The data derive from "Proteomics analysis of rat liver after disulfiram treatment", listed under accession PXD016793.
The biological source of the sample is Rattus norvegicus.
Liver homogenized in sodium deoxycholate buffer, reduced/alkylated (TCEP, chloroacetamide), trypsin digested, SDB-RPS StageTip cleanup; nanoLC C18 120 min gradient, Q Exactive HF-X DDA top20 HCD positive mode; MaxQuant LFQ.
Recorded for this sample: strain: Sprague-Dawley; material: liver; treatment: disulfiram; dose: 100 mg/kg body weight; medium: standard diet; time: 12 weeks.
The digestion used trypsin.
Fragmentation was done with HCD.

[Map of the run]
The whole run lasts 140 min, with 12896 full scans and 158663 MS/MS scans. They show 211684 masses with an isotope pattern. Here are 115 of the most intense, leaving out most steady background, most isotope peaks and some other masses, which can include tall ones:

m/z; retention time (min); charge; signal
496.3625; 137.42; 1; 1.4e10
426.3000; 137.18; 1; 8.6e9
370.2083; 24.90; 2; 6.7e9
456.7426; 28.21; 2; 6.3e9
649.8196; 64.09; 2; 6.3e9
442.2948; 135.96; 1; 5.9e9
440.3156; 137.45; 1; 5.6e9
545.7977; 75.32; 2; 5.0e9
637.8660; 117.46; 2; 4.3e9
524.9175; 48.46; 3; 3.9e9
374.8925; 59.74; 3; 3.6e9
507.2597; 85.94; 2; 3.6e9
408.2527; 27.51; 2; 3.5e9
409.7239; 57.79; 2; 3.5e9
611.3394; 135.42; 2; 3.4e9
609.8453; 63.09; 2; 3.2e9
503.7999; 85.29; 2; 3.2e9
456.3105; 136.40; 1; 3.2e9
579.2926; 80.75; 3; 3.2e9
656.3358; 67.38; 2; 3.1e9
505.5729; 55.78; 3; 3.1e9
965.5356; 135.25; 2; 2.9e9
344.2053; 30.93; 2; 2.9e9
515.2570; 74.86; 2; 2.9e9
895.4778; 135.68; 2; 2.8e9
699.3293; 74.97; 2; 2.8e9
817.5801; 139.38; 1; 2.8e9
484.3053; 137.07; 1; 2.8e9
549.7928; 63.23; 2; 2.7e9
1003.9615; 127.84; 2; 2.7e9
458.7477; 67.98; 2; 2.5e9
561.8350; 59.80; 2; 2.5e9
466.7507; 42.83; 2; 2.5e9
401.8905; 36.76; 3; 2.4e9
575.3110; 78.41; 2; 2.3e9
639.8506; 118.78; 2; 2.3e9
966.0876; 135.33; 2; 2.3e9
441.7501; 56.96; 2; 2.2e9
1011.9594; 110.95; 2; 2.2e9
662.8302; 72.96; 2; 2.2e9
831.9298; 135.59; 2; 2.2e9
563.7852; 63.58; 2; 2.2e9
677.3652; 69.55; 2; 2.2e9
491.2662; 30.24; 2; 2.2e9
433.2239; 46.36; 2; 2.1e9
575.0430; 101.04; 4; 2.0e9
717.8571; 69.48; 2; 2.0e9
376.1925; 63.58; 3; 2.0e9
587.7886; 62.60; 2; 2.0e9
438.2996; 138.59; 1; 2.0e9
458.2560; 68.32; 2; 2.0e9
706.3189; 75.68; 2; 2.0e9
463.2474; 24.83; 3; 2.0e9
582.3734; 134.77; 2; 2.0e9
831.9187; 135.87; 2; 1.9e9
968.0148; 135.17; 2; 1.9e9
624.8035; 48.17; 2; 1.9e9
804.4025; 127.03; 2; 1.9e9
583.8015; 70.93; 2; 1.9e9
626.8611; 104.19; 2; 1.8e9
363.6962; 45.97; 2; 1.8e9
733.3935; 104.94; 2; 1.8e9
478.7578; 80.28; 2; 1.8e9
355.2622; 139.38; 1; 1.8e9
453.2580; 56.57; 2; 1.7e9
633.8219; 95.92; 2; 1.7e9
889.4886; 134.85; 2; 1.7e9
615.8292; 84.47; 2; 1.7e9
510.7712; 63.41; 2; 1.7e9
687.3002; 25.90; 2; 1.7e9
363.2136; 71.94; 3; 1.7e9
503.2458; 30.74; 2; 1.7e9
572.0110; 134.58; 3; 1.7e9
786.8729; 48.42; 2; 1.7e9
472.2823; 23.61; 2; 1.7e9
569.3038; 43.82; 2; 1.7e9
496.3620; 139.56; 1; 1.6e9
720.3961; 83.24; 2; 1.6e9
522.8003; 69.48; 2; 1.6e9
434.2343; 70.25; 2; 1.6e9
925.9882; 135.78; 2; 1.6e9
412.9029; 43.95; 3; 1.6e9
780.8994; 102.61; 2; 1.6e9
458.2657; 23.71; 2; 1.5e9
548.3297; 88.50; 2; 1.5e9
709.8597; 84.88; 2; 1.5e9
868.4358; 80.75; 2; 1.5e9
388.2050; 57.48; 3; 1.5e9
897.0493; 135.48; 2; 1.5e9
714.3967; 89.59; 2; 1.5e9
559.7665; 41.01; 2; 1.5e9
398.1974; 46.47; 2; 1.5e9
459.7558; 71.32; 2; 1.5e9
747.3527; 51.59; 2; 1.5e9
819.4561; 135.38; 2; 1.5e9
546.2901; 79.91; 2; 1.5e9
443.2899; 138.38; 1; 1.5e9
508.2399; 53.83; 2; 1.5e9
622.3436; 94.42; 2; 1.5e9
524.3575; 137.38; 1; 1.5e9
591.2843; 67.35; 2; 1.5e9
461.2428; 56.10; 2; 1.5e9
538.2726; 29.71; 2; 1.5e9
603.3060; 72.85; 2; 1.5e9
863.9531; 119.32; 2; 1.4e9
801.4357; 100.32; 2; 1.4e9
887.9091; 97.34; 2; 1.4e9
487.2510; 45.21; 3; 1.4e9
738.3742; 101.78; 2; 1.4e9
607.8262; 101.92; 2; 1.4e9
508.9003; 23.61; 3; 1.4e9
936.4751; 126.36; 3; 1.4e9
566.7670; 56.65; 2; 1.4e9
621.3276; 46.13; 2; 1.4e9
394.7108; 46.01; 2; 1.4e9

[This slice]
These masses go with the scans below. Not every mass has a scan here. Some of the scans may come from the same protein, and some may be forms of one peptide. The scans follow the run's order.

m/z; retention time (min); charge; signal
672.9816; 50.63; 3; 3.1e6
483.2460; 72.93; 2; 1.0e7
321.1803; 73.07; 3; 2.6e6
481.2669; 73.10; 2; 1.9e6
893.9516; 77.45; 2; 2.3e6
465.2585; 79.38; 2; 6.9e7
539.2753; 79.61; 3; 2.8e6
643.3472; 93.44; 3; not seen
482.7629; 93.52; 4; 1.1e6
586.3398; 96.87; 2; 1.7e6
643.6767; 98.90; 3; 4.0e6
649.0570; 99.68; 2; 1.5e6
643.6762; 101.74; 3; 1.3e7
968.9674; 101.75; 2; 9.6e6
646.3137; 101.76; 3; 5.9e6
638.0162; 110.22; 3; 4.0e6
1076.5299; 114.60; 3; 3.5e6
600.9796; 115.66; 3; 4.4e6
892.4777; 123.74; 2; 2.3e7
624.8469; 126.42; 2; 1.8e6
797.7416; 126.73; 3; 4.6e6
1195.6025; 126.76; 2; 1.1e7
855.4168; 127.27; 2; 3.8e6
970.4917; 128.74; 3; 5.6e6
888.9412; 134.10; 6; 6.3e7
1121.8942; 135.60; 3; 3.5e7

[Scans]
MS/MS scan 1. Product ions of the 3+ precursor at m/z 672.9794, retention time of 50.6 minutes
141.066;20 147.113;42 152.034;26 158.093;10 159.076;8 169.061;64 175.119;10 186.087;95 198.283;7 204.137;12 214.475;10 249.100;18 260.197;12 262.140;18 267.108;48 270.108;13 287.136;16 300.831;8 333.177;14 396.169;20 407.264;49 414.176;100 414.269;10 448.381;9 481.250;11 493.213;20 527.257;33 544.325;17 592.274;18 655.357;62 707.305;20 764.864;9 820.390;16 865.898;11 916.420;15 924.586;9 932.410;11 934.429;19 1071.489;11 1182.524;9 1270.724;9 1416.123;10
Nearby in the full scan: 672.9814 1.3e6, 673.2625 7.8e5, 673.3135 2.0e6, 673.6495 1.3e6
Interpretation: GQTSDSLKEHNLDVC[Carbamidomethyl]ADK (99%)
From: NADPH oxidase 2 (Cybb, A0A9K3Y6N7)
Peak assignments: 147.11 y_1, 158.09 a_2, 169.06 b_2-NH3, 186.09 b_2, 249.10 int EH-H2O, 262.14 y_2, 267.11 int EH, 270.11 b_3-NH3, 287.14 b_3, 333.18 y_3, 493.21 y_4, 592.27 y_5, 707.31 y_6, 764.86 y_13++, 820.39 y_7, 865.90 y_15++, 916.42 y_16++, 934.43 y_8, 1071.49 y_9, 1182.52 y_10-H2O

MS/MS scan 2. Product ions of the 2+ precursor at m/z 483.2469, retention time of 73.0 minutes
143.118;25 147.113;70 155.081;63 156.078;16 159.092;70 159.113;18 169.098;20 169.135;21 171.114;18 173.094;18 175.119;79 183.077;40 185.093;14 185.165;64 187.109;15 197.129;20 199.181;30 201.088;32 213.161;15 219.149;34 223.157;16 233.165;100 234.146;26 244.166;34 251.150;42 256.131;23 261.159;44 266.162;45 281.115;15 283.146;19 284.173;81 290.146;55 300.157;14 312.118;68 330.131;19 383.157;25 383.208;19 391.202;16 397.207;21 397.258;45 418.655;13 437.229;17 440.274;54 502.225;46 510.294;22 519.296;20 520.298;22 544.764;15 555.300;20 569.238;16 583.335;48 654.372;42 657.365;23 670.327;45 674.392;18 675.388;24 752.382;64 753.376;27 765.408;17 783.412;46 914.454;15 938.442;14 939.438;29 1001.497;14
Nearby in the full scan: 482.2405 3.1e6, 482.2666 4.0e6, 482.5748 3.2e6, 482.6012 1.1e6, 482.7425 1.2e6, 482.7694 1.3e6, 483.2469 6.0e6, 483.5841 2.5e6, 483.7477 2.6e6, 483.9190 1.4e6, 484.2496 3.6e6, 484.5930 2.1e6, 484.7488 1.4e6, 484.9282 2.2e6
Interpretation: [Gln->pyro-Glu]-QAEAWLHK (99%)
From: Elongation factor Ts, mitochondrial (Tsfm, Q9QYU2)
Peak assignments: 147.11 y_1, 155.08 a_2, 159.09 imm W, 183.08 b_2, 266.16 y_2-H2O, 284.17 y_2, 312.12 b_3, 383.16 b_4, 383.21 y_6-H2O++, 397.26 y_3, 437.23 int WLH, 569.24 b_5, 583.34 y_4, 654.37 y_5, 765.41 y_6-H2O, 783.41 y_6

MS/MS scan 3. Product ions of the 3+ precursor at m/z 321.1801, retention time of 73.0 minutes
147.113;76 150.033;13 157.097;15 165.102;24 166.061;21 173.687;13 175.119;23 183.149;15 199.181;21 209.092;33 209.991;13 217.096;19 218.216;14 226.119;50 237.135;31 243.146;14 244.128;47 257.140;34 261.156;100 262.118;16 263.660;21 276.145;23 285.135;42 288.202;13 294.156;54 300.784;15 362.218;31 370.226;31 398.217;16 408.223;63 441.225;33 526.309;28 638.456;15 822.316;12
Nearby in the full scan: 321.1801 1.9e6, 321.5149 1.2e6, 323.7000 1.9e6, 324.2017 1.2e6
Interpretation: GVHFIFNK (99%)
From: NADPH oxidase 2 (Cybb, A0A9K3Y6N7)
Peak assignments: 147.11 y_1, 157.10 b_2, 237.14 int VH, 243.15 y_2-H2O, 244.13 y_2-NH3, 257.14 int HF-CO, 261.16 y_2, 262.12 int FN, 276.15 b_3-H2O, 285.14 int HF, 294.16 b_3, 398.22 int HFI, 408.22 y_3, 441.23 b_4

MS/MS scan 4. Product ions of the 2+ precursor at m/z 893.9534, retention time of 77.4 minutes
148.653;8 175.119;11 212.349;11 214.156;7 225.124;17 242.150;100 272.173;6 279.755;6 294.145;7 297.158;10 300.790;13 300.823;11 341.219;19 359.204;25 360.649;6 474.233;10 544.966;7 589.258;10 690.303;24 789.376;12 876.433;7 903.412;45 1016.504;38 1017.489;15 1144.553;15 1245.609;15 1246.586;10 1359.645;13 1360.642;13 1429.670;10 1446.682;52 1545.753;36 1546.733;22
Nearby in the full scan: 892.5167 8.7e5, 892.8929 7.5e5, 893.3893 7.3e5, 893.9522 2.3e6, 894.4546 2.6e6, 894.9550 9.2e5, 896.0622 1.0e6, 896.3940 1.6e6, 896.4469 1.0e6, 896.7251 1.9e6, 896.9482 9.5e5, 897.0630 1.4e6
Interpretation: IQVSNTQINVTDDSPR (99%)
From: Similar to CG31653-PA, isoform CRA_a (Bltp3b, A6IFS5)
Peak assignments: 175.12 y_1, 214.16 a_2, 225.12 b_2-NH3, 242.15 b_2, 272.17 y_2, 341.22 b_3, 359.20 y_3, 474.23 y_4, 589.26 y_5, 690.30 y_6, 789.38 y_7, 903.41 y_8, 1016.50 y_9, 1144.55 y_10, 1245.61 y_11, 1359.65 y_12, 1360.64 y_12 isotope, 1429.67 y_13-NH3, 1446.68 y_13, 1545.75 y_14

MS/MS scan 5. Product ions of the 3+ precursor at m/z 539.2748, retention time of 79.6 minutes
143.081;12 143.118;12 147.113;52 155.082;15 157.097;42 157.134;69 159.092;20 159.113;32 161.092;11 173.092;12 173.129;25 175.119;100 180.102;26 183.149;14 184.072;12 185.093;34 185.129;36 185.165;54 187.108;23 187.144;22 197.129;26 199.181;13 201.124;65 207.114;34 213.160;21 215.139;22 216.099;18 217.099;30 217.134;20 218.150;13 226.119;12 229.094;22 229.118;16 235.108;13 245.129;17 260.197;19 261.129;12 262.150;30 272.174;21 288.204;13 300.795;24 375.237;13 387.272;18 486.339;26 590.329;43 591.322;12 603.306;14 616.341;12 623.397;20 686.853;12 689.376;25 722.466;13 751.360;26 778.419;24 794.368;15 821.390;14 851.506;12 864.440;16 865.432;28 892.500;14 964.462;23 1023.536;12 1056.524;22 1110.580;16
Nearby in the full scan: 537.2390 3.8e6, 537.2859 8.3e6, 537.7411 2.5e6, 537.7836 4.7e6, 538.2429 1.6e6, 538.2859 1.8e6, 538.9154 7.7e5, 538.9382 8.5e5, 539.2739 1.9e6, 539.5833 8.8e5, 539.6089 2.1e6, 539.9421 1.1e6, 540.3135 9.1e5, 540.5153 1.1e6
Interpretation: FSSPSSDADVHVLVR (99%)
From: Similar to CG31653-PA, isoform CRA_a (Bltp3b, A6IFS5)
Peak assignments: 175.12 y_1, 207.11 a_2, 217.10 b_2-H2O, 235.11 b_2, 387.27 y_3, 486.34 y_4, 623.40 y_5, 722.47 y_6, 1110.58 y_10

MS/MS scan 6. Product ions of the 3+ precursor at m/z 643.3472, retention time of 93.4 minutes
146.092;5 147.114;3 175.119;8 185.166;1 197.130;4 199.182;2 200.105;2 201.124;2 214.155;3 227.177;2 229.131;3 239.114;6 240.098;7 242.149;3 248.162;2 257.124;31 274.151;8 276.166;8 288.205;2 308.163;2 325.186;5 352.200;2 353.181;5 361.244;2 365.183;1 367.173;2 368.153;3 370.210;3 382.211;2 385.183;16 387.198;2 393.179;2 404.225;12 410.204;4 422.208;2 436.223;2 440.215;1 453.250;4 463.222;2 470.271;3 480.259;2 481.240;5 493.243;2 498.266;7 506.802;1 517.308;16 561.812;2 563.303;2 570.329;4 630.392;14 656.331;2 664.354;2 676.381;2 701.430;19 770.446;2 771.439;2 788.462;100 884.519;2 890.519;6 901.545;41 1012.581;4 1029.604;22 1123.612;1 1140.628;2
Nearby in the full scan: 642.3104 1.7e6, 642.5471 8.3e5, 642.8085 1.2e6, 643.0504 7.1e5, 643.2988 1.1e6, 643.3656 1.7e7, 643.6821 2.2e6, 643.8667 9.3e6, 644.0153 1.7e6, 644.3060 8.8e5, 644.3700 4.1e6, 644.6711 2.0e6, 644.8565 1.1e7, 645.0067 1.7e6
Interpretation: KNGGLGHM[Oxidation]NITLLSDLTK (90%)
From: Thioredoxin-dependent peroxide reductase, mitochondrial (Prdx3, Q9Z0V6)
Peak assignments: 147.11 y_1, 248.16 y_2, 361.24 y_3, 453.25 b_5-NH3, 463.22 b_9++, 470.27 b_5, 563.30 y_5, 664.35 b_7, 676.38 y_6, 890.52 y_8
Looks chimeric with: GAQQISALLQTR (2+), giving 175.12 y_1, 257.12 b_3, 276.17 y_2, 385.18 b_4, 404.23 y_3, 498.27 b_5, 517.31 y_4, 630.39 y_5, 701.43 y_6, 788.46 y_7, 901.55 y_8, 1029.60 y_9

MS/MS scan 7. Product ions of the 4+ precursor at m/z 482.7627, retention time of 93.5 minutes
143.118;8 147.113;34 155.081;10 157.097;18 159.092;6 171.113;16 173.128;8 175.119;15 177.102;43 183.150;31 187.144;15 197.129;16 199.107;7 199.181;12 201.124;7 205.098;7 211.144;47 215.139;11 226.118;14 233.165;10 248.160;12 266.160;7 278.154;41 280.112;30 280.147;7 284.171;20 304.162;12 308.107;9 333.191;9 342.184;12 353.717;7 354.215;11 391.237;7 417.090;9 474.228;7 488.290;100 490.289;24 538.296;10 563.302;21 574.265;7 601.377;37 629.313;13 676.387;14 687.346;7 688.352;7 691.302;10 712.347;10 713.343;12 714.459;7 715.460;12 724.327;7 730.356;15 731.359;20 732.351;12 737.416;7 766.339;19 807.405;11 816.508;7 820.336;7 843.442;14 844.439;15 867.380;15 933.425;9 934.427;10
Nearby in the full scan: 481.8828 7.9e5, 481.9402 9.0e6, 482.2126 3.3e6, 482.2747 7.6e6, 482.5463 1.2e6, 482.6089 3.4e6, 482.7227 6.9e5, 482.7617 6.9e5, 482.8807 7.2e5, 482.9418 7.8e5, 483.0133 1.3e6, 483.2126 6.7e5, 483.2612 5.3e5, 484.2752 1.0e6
The same neutral mass as scan 6, at another charge and at about the same time. The peaks in common include that scan's y_1, y_2, y_5 and y_6.
Interpretation: KNGGLGHM[Oxidation]NITLLSDLTK (90%)
From: Thioredoxin-dependent peroxide reductase, mitochondrial (Prdx3, Q9Z0V6)
Peak assignments: 147.11 y_1, 226.12 b_2-NH3, 248.16 y_2, 563.30 y_5, 676.39 y_6, 843.44 y_16++
Looks chimeric with: GVKPSC[Carbamidomethyl]TIIPLMK (3+), giving 157.10 b_2, 278.15 y_2, 391.24 y_3, 488.29 y_4, 601.38 y_5, 714.46 y_6, 730.36 b_7

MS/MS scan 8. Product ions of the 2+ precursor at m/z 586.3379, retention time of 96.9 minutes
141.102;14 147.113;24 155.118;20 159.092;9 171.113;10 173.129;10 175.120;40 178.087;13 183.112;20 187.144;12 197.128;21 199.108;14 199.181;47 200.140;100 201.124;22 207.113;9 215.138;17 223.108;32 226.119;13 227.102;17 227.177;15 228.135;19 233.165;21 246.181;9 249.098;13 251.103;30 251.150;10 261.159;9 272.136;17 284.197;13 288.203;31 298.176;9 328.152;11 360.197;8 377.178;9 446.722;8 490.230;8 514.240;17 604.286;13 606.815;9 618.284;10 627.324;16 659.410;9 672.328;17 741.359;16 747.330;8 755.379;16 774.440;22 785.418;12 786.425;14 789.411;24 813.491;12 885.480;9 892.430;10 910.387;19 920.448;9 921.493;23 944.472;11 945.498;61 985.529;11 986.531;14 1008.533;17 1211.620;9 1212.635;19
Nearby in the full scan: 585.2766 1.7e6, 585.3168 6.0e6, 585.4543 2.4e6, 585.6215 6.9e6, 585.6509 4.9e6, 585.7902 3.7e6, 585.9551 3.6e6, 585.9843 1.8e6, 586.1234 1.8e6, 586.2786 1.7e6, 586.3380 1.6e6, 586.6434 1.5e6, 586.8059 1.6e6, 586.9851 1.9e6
Interpretation: IIGVSGEIDIR (99%)
From: Similar to CG31653-PA, isoform CRA_a (Bltp3b, A6IFS5)
Peak assignments: 175.12 y_1, 199.18 a_2, 227.18 b_2, 284.20 b_3, 288.20 y_2, 789.41 y_7, 945.50 y_9

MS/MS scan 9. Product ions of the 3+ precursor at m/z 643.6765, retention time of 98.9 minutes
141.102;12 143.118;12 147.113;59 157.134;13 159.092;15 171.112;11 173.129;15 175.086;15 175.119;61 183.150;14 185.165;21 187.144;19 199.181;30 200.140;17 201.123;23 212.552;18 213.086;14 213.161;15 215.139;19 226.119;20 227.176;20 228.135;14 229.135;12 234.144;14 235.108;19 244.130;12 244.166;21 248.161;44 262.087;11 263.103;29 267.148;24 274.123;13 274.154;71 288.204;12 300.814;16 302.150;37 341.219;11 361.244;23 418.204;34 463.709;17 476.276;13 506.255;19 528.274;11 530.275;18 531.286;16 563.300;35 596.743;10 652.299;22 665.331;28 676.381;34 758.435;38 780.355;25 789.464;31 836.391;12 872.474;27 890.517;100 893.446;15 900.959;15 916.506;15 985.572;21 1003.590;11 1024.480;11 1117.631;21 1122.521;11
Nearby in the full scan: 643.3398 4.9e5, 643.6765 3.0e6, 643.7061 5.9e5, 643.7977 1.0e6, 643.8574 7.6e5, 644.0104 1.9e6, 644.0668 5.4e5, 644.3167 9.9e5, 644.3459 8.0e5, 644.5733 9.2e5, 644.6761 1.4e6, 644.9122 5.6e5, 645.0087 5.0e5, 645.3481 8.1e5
Compared with scan 7, this peptide measures about 0.99 Da heavier. The peaks in common include scan 7's y_1, y_2, y_5 and y_6.
Interpretation: KN[Deamidated]GGLGHM[Oxidation]NITLLSDLTK (95%)
From: Thioredoxin-dependent peroxide reductase, mitochondrial (Prdx3, Q9Z0V6)
Peak assignments: 147.11 y_1, 226.12 b_2-H2O, 228.14 int GGL, 244.13 b_2, 248.16 y_2, 361.24 y_3, 463.71 b_9++, 476.28 y_4, 528.27 b_6, 563.30 y_5, 665.33 b_7, 676.38 y_6, 789.46 y_7, 890.52 y_8, 900.96 y_17++, 985.57 y_9-H2O, 1003.59 y_9, 1117.63 y_10, 1122.52 b_11-H2O

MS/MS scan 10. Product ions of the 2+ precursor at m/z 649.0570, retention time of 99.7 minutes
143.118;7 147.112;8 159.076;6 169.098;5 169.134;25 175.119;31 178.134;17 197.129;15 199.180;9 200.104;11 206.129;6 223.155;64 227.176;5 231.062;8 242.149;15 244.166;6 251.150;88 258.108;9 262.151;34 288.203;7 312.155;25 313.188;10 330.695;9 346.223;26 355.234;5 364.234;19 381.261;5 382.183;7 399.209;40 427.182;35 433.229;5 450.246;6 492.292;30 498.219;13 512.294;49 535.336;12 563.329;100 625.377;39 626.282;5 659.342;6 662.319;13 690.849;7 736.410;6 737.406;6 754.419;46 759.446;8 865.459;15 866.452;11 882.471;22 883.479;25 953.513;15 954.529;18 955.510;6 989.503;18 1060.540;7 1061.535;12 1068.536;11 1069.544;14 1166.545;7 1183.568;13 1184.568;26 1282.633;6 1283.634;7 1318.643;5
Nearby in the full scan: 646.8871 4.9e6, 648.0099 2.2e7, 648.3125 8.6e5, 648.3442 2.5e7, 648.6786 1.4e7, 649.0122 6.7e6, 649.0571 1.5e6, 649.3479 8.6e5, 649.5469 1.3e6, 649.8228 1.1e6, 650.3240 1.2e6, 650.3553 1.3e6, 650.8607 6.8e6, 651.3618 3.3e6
Interpretation: none found
A peptide near this m/z would explain some peaks: HLLQAPVDDAQEILHSR (3+), giving 175.12 y_1, 251.15 b_2, 262.15 y_2, 364.23 b_3, 399.21 y_3, 492.29 b_4, 512.29 y_4, 563.33 b_5, 625.38 y_5, 754.42 y_6, 759.45 b_7, 953.51 y_8, 989.50 b_9, 1060.54 b_10, 1068.54 y_9, 1183.57 y_10, 1282.63 y_11

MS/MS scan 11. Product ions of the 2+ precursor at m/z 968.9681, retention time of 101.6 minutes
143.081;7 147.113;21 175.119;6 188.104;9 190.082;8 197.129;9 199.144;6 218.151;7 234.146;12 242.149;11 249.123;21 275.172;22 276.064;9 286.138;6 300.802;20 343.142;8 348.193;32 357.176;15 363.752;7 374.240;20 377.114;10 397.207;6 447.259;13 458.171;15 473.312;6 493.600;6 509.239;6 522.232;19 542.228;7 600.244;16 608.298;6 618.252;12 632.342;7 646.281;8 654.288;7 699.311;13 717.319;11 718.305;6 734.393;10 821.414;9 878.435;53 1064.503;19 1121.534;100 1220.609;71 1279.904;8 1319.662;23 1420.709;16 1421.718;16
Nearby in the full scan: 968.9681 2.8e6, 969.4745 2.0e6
Interpretation: AAVDC[Carbamidomethyl]TVVGWGSC[Carbamidomethyl]TVVGAK (99%)
From: All-trans-retinol dehydrogenase [NAD(+)] ADH4 (Adh4, Q64563)
Peak assignments: 143.08 b_2, 147.11 y_1, 199.14 int VV, 218.15 y_2, 242.15 b_3, 275.17 y_3, 276.06 int DC[Carbamidomethyl], 286.14 int AVD, 357.18 b_4, 374.24 y_4, 377.11 int DC[Carbamidomethyl]T, 473.31 y_5, 600.24 b_6-H2O, 618.25 b_6, 699.31 b_7-H2O, 717.32 b_7, 734.39 y_7, 821.41 y_8, 878.44 y_9, 1064.50 y_10, 1121.53 y_11, 1220.61 y_12, 1319.66 y_13, 1420.71 y_14, 1421.72 y_14 isotope

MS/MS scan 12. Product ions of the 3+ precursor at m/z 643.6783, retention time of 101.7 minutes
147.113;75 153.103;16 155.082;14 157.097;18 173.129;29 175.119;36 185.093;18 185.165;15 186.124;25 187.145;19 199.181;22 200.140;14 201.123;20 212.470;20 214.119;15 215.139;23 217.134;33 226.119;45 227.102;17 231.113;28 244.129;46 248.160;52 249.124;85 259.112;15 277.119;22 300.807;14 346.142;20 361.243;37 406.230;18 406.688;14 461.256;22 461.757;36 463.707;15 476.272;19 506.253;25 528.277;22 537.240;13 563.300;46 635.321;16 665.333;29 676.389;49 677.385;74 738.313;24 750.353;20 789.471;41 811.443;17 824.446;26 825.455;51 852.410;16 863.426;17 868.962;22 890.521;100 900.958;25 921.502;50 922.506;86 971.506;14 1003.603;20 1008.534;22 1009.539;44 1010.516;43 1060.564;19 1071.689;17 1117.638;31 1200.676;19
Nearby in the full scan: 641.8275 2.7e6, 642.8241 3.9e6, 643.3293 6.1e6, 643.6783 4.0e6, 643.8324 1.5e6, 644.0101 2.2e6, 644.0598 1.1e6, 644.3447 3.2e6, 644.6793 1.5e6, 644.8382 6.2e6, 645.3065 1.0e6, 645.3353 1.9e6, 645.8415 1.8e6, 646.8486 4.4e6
Same precursor as scan 9, but 3 min later. Shared peaks include that scan's y_4, y_5, y_6, y_7, y_8, y_9, y_10 and y_17++.
Interpretation: KN[Deamidated]GGLGHM[Oxidation]NITLLSDLTK (95%)
From: Thioredoxin-dependent peroxide reductase, mitochondrial (Prdx3, Q9Z0V6)
Peak assignments: 147.11 y_1, 226.12 b_2-H2O, 227.10 b_2-NH3, 244.13 b_2, 248.16 y_2, 361.24 y_3, 406.69 b_8++, 463.71 b_9++, 476.27 y_4, 528.28 b_6, 563.30 y_5, 665.33 b_7, 676.39 y_6, 789.47 y_7, 868.96 y_17-CH4SO++, 890.52 y_8, 900.96 y_17++, 1003.60 y_9, 1117.64 y_10, 1200.68 y_11-CH4SO

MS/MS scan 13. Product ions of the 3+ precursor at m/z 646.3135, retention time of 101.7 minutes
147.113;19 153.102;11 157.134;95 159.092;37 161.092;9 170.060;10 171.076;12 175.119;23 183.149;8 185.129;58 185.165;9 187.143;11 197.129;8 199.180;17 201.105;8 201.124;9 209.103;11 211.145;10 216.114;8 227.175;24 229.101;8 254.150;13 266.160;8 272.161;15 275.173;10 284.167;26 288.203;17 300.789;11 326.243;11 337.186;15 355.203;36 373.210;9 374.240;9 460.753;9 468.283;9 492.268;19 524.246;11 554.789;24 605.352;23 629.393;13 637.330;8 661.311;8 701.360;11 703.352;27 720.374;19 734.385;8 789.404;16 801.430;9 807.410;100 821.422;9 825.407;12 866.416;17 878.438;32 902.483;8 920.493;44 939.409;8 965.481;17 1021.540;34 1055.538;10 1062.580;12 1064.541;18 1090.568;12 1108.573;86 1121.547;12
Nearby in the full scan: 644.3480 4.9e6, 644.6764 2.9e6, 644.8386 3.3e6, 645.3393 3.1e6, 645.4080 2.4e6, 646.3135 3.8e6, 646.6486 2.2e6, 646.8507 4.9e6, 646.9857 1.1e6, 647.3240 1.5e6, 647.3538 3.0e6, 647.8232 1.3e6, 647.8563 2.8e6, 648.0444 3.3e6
Same neutral mass as scan 11, in a different charge state and at about the same time. The peaks in common include that scan's y_1, y_3, y_4, y_7, y_8, y_9 and y_11.
Interpretation: AAVDC[Carbamidomethyl]TVVGWGSC[Carbamidomethyl]TVVGAK (90%)
From: All-trans-retinol dehydrogenase [NAD(+)] ADH4 (Adh4, Q64563)
Peak assignments: 147.11 y_1, 159.09 imm W, 201.12 y_2-NH3, 275.17 y_3, 374.24 y_4, 524.25 y_10-NH3++, 734.39 y_7, 821.42 y_8, 878.44 y_9, 1121.55 y_11

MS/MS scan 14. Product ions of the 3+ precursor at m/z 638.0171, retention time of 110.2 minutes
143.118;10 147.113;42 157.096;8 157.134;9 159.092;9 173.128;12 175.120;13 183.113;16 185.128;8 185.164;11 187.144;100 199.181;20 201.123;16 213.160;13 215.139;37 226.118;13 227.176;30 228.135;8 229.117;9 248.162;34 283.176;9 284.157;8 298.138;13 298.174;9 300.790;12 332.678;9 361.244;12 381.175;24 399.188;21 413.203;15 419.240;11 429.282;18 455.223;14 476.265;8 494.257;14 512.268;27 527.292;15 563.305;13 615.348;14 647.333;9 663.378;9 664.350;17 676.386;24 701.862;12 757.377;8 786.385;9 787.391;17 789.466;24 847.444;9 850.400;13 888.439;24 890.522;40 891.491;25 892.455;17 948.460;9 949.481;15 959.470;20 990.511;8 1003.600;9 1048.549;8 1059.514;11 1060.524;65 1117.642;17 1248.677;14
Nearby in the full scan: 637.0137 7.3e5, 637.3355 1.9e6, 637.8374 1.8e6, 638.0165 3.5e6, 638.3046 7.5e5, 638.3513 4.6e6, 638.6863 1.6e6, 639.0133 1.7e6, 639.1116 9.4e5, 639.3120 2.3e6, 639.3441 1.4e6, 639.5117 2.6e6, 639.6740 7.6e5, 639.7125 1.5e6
Compared with scan 6, the neutral mass is about 15.99 Da lighter. The peaks in common include scan 6's b_7, y_1, y_2, y_3, y_5, y_6 and y_8. Shifted by that mass, divided by the ion's charge: that scan's b_9++ to 455.22.
Interpretation: KNGGLGHMNITLLSDLTK (99%)
From: Thioredoxin-dependent peroxide reductase, mitochondrial (Prdx3, Q9Z0V6)
Peak assignments: 147.11 y_1, 226.12 b_2-NH3, 228.14 int GGL, 248.16 y_2, 332.68 b_7++, 361.24 y_3, 455.22 b_9++, 476.27 y_4, 527.29 b_6, 563.31 y_5, 647.33 b_7-NH3, 664.35 b_7, 676.39 y_6, 789.47 y_7, 890.52 y_8, 892.46 y_17++, 1003.60 y_9, 1117.64 y_10, 1248.68 y_11

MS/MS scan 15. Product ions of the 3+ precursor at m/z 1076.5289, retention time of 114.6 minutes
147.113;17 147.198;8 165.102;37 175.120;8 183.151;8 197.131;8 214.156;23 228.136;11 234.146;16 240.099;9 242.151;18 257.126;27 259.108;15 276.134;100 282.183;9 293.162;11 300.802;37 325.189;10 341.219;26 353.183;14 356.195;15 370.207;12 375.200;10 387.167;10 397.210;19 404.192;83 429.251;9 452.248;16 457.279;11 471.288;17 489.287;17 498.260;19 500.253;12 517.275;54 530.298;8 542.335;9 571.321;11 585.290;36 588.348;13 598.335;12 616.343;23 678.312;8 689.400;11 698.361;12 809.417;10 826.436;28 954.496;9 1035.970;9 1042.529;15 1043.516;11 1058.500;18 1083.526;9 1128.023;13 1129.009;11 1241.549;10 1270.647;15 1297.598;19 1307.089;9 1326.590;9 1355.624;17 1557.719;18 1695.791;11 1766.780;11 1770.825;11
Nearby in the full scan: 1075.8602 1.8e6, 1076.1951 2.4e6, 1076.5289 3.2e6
Interpretation: FQQLVQQVALGTM[Oxidation]AHC[Carbamidomethyl]QNLTDQLSTYSK picked at isotope +2 (90%)
From: Elongation factor Ts, mitochondrial (Tsfm, Q9QYU2)
Peak assignments: 147.11 y_1, 214.16 int QL-CO, 228.14 int VQ, 234.15 y_2, 242.15 int QL, 257.13 int QQ, 259.11 b_2-NH3, 276.13 b_2, 341.22 int QLV, 356.20 int VQQ, 370.21 int QQL, 387.17 b_3-NH3, 397.21 y_3, 404.19 b_3, 498.26 y_4, 500.25 b_4-NH3, 517.28 b_4, 585.29 y_5, 588.35 a_5, 598.34 b_5-H2O, 616.34 b_5, 698.36 y_6, 809.42 y_7-NH3, 826.44 y_7, 954.50 b_8-NH3, 1035.97 y_18++, 1083.53 b_19-H2O++, 1128.02 y_20++, 1557.72 y_13

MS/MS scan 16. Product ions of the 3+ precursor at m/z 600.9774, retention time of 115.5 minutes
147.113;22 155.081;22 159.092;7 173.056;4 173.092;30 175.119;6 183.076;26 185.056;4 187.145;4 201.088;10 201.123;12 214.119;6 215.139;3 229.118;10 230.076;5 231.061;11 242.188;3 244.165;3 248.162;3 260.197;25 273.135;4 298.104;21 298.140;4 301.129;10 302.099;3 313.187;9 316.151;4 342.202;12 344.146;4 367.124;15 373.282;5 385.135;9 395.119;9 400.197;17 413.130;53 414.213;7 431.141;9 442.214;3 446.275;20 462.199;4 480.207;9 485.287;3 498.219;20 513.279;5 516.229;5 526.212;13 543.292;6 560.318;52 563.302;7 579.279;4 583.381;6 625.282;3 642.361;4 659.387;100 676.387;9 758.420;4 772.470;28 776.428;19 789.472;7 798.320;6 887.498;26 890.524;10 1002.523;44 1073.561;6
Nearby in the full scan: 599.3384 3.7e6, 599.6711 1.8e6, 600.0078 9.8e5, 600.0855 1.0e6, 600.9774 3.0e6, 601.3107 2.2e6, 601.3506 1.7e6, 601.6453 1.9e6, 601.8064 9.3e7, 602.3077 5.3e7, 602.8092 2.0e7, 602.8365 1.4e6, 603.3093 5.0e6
Relative to scan 9, this peptide measures about 128.10 Da lighter. The peaks in common include that scan's y_1, y_2, y_5, y_6, y_7 and y_8.
Interpretation: N[Deamidated]GGLGHM[Oxidation]NITLLSDLTK (85%); else anything else (15%)
From: Thioredoxin-dependent peroxide reductase, mitochondrial (Prdx3, Q9Z0V6)
Peak assignments: 147.11 y_1, 173.06 b_2, 230.08 b_3, 248.16 y_2, 498.22 b_10-NH3++, 563.30 y_5, 676.39 y_6, 789.47 y_7, 798.32 b_8, 890.52 y_8

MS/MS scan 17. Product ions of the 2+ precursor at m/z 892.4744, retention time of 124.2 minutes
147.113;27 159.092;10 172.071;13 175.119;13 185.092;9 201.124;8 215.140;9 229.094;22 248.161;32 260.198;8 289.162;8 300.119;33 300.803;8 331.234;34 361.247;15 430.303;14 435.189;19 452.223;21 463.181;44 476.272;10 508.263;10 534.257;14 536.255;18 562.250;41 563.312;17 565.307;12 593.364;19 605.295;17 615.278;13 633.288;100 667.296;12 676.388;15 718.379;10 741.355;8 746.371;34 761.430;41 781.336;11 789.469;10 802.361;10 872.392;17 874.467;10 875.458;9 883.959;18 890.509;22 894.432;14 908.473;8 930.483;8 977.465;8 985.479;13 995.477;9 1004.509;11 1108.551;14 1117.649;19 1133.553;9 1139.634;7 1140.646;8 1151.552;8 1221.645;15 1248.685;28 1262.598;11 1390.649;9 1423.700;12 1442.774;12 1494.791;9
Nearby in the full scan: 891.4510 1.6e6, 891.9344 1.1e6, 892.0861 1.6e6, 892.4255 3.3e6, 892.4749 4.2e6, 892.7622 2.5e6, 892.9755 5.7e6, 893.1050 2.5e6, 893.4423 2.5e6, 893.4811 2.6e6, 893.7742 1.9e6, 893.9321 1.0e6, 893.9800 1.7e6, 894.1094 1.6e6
Against scan 14, the neutral mass is about 128.10 Da lighter. Shared peaks include scan 14's y_3, y_4, y_5, y_6, y_7, y_8, y_10 and y_11. Moved by the same mass: that scan's b_7 to 536.26 (b_6 here).
Interpretation: NGGLGHMNITLLSDLTK (99%)
From: Thioredoxin-dependent peroxide reductase, mitochondrial (Prdx3, Q9Z0V6)
Peak assignments: 147.11 y_1, 172.07 b_2, 229.09 b_3, 248.16 y_2, 361.25 y_3, 476.27 y_4, 508.26 a_6, 536.26 b_6, 563.31 y_5, 667.30 b_7, 676.39 y_6, 781.34 b_8, 789.47 y_7, 883.96 precursor-NH3++, 890.51 y_8, 894.43 b_9, 977.47 b_10-H2O, 995.48 b_10, 1108.55 b_11, 1117.65 y_10, 1221.65 b_12, 1248.69 y_11, 1423.70 b_14, 1442.77 y_13
Looks chimeric with: IFHDLDMLTTVQEENEPVIYNR (3+), giving 175.12 y_1, 289.16 y_2, 452.22 y_3, 565.31 y_4, 741.36 b_6, 761.43 y_6, 872.39 b_7, 985.48 b_8, 1133.55 y_9, 1262.60 y_10

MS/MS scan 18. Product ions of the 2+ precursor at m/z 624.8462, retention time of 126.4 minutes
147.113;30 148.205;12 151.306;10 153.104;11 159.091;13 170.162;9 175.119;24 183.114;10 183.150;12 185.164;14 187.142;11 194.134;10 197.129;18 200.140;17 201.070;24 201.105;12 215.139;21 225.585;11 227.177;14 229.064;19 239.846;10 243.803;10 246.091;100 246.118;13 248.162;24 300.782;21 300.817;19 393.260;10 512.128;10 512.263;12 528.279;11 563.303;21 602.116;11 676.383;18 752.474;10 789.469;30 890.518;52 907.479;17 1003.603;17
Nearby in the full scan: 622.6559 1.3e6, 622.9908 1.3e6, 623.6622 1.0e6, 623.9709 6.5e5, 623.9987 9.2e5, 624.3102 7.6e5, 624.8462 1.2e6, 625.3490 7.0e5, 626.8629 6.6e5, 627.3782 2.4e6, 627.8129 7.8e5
Against scan 17, this peptide measures about 535.26 Da lighter. Shared peaks include that scan's y_1, y_2, y_5, y_6, y_7 and y_8.
Interpretation: MNITLLSDLTK (99%)
From: Thioredoxin-dependent peroxide reductase, mitochondrial (Prdx3, Q9Z0V6)
Peak assignments: 147.11 y_1, 187.14 int IT-CO, 197.13 int IT-H2O, 215.14 int IT, 227.18 int LL, 229.06 b_2-NH3, 246.09 b_2, 248.16 y_2, 563.30 y_5, 676.38 y_6, 789.47 y_7, 890.52 y_8, 1003.60 y_9

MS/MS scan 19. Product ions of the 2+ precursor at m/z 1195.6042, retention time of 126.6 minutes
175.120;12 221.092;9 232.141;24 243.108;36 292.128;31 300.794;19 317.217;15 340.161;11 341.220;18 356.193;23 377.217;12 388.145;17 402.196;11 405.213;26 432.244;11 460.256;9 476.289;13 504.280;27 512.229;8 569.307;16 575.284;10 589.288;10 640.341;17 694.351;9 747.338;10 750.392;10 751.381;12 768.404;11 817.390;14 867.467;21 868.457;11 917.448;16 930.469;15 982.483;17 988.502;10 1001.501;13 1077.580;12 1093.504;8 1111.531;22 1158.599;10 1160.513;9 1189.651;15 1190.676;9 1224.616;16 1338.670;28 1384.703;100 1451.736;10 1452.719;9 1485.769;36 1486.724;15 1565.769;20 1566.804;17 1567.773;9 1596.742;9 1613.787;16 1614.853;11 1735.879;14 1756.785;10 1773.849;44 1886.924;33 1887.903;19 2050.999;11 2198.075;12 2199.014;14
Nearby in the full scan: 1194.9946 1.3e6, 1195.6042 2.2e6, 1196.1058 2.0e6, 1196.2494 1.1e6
Interpretation: YGALVIC[Carbamidomethyl]QTPEQITNLEEVGR (99%)
From: Elongation factor Ts, mitochondrial (Tsfm, Q9QYU2)
Peak assignments: 175.12 y_1, 221.09 b_2, 232.14 y_2, 292.13 b_3, 341.22 int GALV, 377.22 a_4, 405.21 b_4, 460.26 y_4, 476.29 a_5, 504.28 b_5, 589.29 y_5, 988.50 b_9-H2O, 1158.60 y_10, 1384.70 y_12, 1485.77 y_13, 1613.79 y_14, 1756.79 y_15-NH3, 1773.85 y_15, 1886.92 y_16, 2198.08 b_20-H2O

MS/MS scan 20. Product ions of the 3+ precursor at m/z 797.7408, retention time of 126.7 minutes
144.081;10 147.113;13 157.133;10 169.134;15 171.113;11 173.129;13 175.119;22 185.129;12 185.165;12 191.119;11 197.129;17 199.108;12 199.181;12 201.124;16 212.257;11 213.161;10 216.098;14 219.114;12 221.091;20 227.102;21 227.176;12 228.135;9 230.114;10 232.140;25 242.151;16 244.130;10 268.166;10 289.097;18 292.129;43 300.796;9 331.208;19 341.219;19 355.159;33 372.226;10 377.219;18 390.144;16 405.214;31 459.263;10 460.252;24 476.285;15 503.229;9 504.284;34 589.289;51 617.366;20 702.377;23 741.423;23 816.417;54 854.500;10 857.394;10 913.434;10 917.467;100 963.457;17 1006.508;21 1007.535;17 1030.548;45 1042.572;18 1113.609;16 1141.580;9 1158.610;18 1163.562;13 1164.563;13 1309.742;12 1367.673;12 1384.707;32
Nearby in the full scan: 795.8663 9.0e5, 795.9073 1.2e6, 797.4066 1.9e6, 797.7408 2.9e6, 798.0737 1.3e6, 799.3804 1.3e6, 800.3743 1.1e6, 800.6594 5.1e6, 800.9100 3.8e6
Interpretation: YGALVIC[Carbamidomethyl]QTPEQITNLEEVGR picked at isotope +1 (99%)
From: Elongation factor Ts, mitochondrial (Tsfm, Q9QYU2)
Peak assignments: 157.13 int AL-CO, 171.11 int TP-CO, 175.12 y_1, 185.13 int AL, 185.17 int LV-CO, 199.11 int TP, 213.16 int LV, 216.10 int TN, 221.09 b_2, 227.10 int PE, 228.14 int NL, 230.11 int QT, 232.14 y_2, 242.15 int QI, 289.10 int C[Carbamidomethyl]Q, 292.13 b_3, 331.21 y_3, 341.22 int GALV, 355.16 int PEQ, 377.22 a_4, 390.14 int C[Carbamidomethyl]QT, 405.21 b_4, 460.25 y_4, 476.29 a_5, 503.23 int IC[Carbamidomethyl]QT, 504.28 b_5, 589.29 y_5, 617.37 b_6, 702.38 y_6, 816.42 y_7, 917.47 y_8, 1006.51 b_9, 1030.55 y_9, 1141.58 y_10-NH3, 1158.61 y_10, 1367.67 y_12-NH3, 1384.71 y_12

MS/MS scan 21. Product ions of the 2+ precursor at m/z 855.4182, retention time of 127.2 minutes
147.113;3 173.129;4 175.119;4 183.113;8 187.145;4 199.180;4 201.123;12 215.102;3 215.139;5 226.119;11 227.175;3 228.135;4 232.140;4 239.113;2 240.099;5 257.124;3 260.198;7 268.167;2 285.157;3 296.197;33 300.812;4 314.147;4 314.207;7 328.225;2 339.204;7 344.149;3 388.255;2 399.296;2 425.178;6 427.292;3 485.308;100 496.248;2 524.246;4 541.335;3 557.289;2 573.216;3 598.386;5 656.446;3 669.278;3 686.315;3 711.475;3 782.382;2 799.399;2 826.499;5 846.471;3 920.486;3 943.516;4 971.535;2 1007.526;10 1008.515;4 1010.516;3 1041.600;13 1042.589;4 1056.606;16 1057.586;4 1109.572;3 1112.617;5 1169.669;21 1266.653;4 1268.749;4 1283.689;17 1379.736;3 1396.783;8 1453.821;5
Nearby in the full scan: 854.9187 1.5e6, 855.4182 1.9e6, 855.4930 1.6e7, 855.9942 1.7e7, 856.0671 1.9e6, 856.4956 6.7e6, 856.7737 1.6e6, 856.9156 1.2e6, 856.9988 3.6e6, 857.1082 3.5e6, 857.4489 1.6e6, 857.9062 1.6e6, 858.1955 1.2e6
Interpretation: VDEMNISTVDM[Oxidation]ILGR picked at isotope +1 (60%); else anything else (40%)
From: All-trans-retinol dehydrogenase [NAD(+)] ADH4 (Adh4, Q64563), if the peptide is right
Peak assignments: 175.12 y_1, 215.10 b_2, 232.14 y_2, 344.15 b_3, 920.49 y_8, 943.52 y_9-CH4SO, 1007.53 y_9, 1056.61 y_10-CH4SO

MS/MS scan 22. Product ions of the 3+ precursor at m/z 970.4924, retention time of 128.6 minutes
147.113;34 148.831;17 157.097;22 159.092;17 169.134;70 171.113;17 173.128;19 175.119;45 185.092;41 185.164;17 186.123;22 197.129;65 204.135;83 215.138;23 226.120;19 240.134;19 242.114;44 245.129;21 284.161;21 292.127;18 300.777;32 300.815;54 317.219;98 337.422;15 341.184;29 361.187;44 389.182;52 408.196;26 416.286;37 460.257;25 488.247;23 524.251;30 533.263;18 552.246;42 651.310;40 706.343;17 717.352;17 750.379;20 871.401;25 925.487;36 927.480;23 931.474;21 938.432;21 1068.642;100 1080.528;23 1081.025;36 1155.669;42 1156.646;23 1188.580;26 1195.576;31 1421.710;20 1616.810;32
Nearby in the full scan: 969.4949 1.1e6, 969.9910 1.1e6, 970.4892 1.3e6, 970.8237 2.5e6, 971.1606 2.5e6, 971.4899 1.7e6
Interpretation: VPSGFYVGSYVHGEM[Oxidation]QSPSLQNLVLGK (99%)
From: Elongation factor Ts, mitochondrial (Tsfm, Q9QYU2)
Peak assignments: 147.11 y_1, 157.10 int VG, 169.13 a_2, 171.11 int LG, 185.09 int PS, 186.12 y_2-H2O, 197.13 b_2, 204.14 y_2, 242.11 int PSG, 284.16 b_3, 292.13 int SGF, 317.22 y_3, 341.18 b_4, 389.18 int PSGF, 416.29 y_4, 460.26 a_5, 488.25 b_5, 552.25 int PSGFY, 651.31 b_6, 750.38 b_7, 1068.64 y_10, 1080.53 y_20++, 1081.03 y_20++ isotope, 1155.67 y_11, 1616.81 y_15

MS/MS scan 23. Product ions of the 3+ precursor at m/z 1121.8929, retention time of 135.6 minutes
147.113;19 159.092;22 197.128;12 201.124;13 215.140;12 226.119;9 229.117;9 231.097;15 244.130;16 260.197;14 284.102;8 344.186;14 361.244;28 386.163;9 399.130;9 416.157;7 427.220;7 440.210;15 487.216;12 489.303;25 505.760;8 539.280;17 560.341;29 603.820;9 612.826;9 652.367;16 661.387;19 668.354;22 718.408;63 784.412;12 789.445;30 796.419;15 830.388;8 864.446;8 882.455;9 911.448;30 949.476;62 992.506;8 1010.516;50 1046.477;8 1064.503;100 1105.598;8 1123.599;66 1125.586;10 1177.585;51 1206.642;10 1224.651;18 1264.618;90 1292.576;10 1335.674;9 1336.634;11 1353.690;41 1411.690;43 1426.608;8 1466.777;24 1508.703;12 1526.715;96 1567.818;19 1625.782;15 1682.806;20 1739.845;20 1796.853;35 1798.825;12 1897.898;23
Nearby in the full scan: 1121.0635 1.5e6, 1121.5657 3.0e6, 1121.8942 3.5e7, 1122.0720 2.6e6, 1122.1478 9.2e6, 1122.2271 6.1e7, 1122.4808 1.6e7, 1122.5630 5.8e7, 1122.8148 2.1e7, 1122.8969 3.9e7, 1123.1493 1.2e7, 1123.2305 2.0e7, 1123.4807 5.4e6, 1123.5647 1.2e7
Interpretation: DLDKPVQDVITELTGGGVDFSLDC[Carbamidomethyl]AGTAQTLK (99%)
From: All-trans-retinol dehydrogenase [NAD(+)] ADH4 (Adh4, Q64563)
Peak assignments: 147.11 y_1, 197.13 int PV, 201.12 a_2, 215.14 int IT, 229.12 b_2, 231.10 int TE, 244.13 int DK, 260.20 y_2, 361.24 y_3, 489.30 y_4, 505.76 b_9++, 539.28 int PVQDV, 560.34 y_5, 603.82 b_11-H2O++, 612.83 b_11++, 652.37 int PVQDVI, 661.39 y_6, 668.35 b_6, 718.41 y_7, 784.41 b_14++, 789.45 y_8, 796.42 b_7, 911.45 b_8, 949.48 y_9, 992.51 b_9-H2O, 1010.52 b_9, 1064.50 y_10, 1105.60 b_10-H2O, 1123.60 b_10, 1177.59 y_11, 1206.64 b_11-H2O, 1224.65 b_11, 1264.62 y_12, 1335.67 b_12-H2O, 1353.69 b_12, 1411.69 y_13, 1466.78 b_13, 1508.70 y_14-H2O, 1526.72 y_14, 1567.82 b_14, 1625.78 y_15, 1682.81 y_16, 1796.85 y_18, 1897.90 y_19

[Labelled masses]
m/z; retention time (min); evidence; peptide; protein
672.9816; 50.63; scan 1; GQTSDSLKEHNLDVC[Carbamidomethyl]ADK; Cybb
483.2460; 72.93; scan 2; [Gln->pyro-Glu]-QAEAWLHK; Tsfm
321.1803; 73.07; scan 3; GVHFIFNK; Cybb
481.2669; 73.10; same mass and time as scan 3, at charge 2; GVHFIFNK; Cybb
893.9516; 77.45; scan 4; IQVSNTQINVTDDSPR; Bltp3b
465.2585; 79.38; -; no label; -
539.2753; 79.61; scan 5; FSSPSSDADVHVLVR; Bltp3b
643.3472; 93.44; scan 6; KNGGLGHM[Oxidation]NITLLSDLTK; Prdx3
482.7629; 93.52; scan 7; KNGGLGHM[Oxidation]NITLLSDLTK; Prdx3
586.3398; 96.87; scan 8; IIGVSGEIDIR; Bltp3b
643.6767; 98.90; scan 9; KN[Deamidated]GGLGHM[Oxidation]NITLLSDLTK; Prdx3
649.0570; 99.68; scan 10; no label; -
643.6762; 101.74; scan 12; KN[Deamidated]GGLGHM[Oxidation]NITLLSDLTK; Prdx3
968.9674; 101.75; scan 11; AAVDC[Carbamidomethyl]TVVGWGSC[Carbamidomethyl]TVVGAK; Adh4
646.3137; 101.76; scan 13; AAVDC[Carbamidomethyl]TVVGWGSC[Carbamidomethyl]TVVGAK; Adh4
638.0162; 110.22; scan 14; KNGGLGHMNITLLSDLTK; Prdx3
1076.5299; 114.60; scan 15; FQQLVQQVALGTM[Oxidation]AHC[Carbamidomethyl]QNLTDQLSTYSK picked at isotope +2; Tsfm
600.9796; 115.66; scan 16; N[Deamidated]GGLGHM[Oxidation]NITLLSDLTK; Prdx3
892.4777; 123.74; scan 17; NGGLGHMNITLLSDLTK; Prdx3
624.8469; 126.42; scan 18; MNITLLSDLTK; Prdx3
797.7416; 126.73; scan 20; YGALVIC[Carbamidomethyl]QTPEQITNLEEVGR picked at isotope +1; Tsfm
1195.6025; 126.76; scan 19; YGALVIC[Carbamidomethyl]QTPEQITNLEEVGR; Tsfm
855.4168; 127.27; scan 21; VDEMNISTVDM[Oxidation]ILGR picked at isotope +1 (uncertain); Adh4, if the peptide is right
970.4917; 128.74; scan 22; VPSGFYVGSYVHGEM[Oxidation]QSPSLQNLVLGK; Tsfm
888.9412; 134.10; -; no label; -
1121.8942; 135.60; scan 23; DLDKPVQDVITELTGGGVDFSLDC[Carbamidomethyl]AGTAQTLK; Adh4

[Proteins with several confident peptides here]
- Scans 1 and 3: 2 peptides of NADPH oxidase 2 (Cybb, A0A9K3Y6N7). These scans cover residues 230-247 and 560-567 of its 570 residues.
- Scans 2, 15, 19, 20 and 22: 4 peptides of Elongation factor Ts, mitochondrial (Tsfm, Q9QYU2). These scans cover residues 76-83, 133-160 and 206-253 of its 324 residues.
- Scans 4, 5 and 8: 3 peptides of Similar to CG31653-PA, isoform CRA_a (Bltp3b, A6IFS5). These scans cover residues 795-809, 1195-1205 and 1312-1327 of its 1467 residues.
- Scans 6, 7, 9, 12, 14, 16, 17 and 18: 3 peptides of Thioredoxin-dependent peroxide reductase, mitochondrial (Prdx3, Q9Z0V6). These scans cover residues 150-167 of its 257 residues.
- Scans 11, 13 and 23: 2 peptides of All-trans-retinol dehydrogenase [NAD(+)] ADH4 (Adh4, Q64563). These scans cover residues 250-300 of its 377 residues. Scan 21 may belong here too.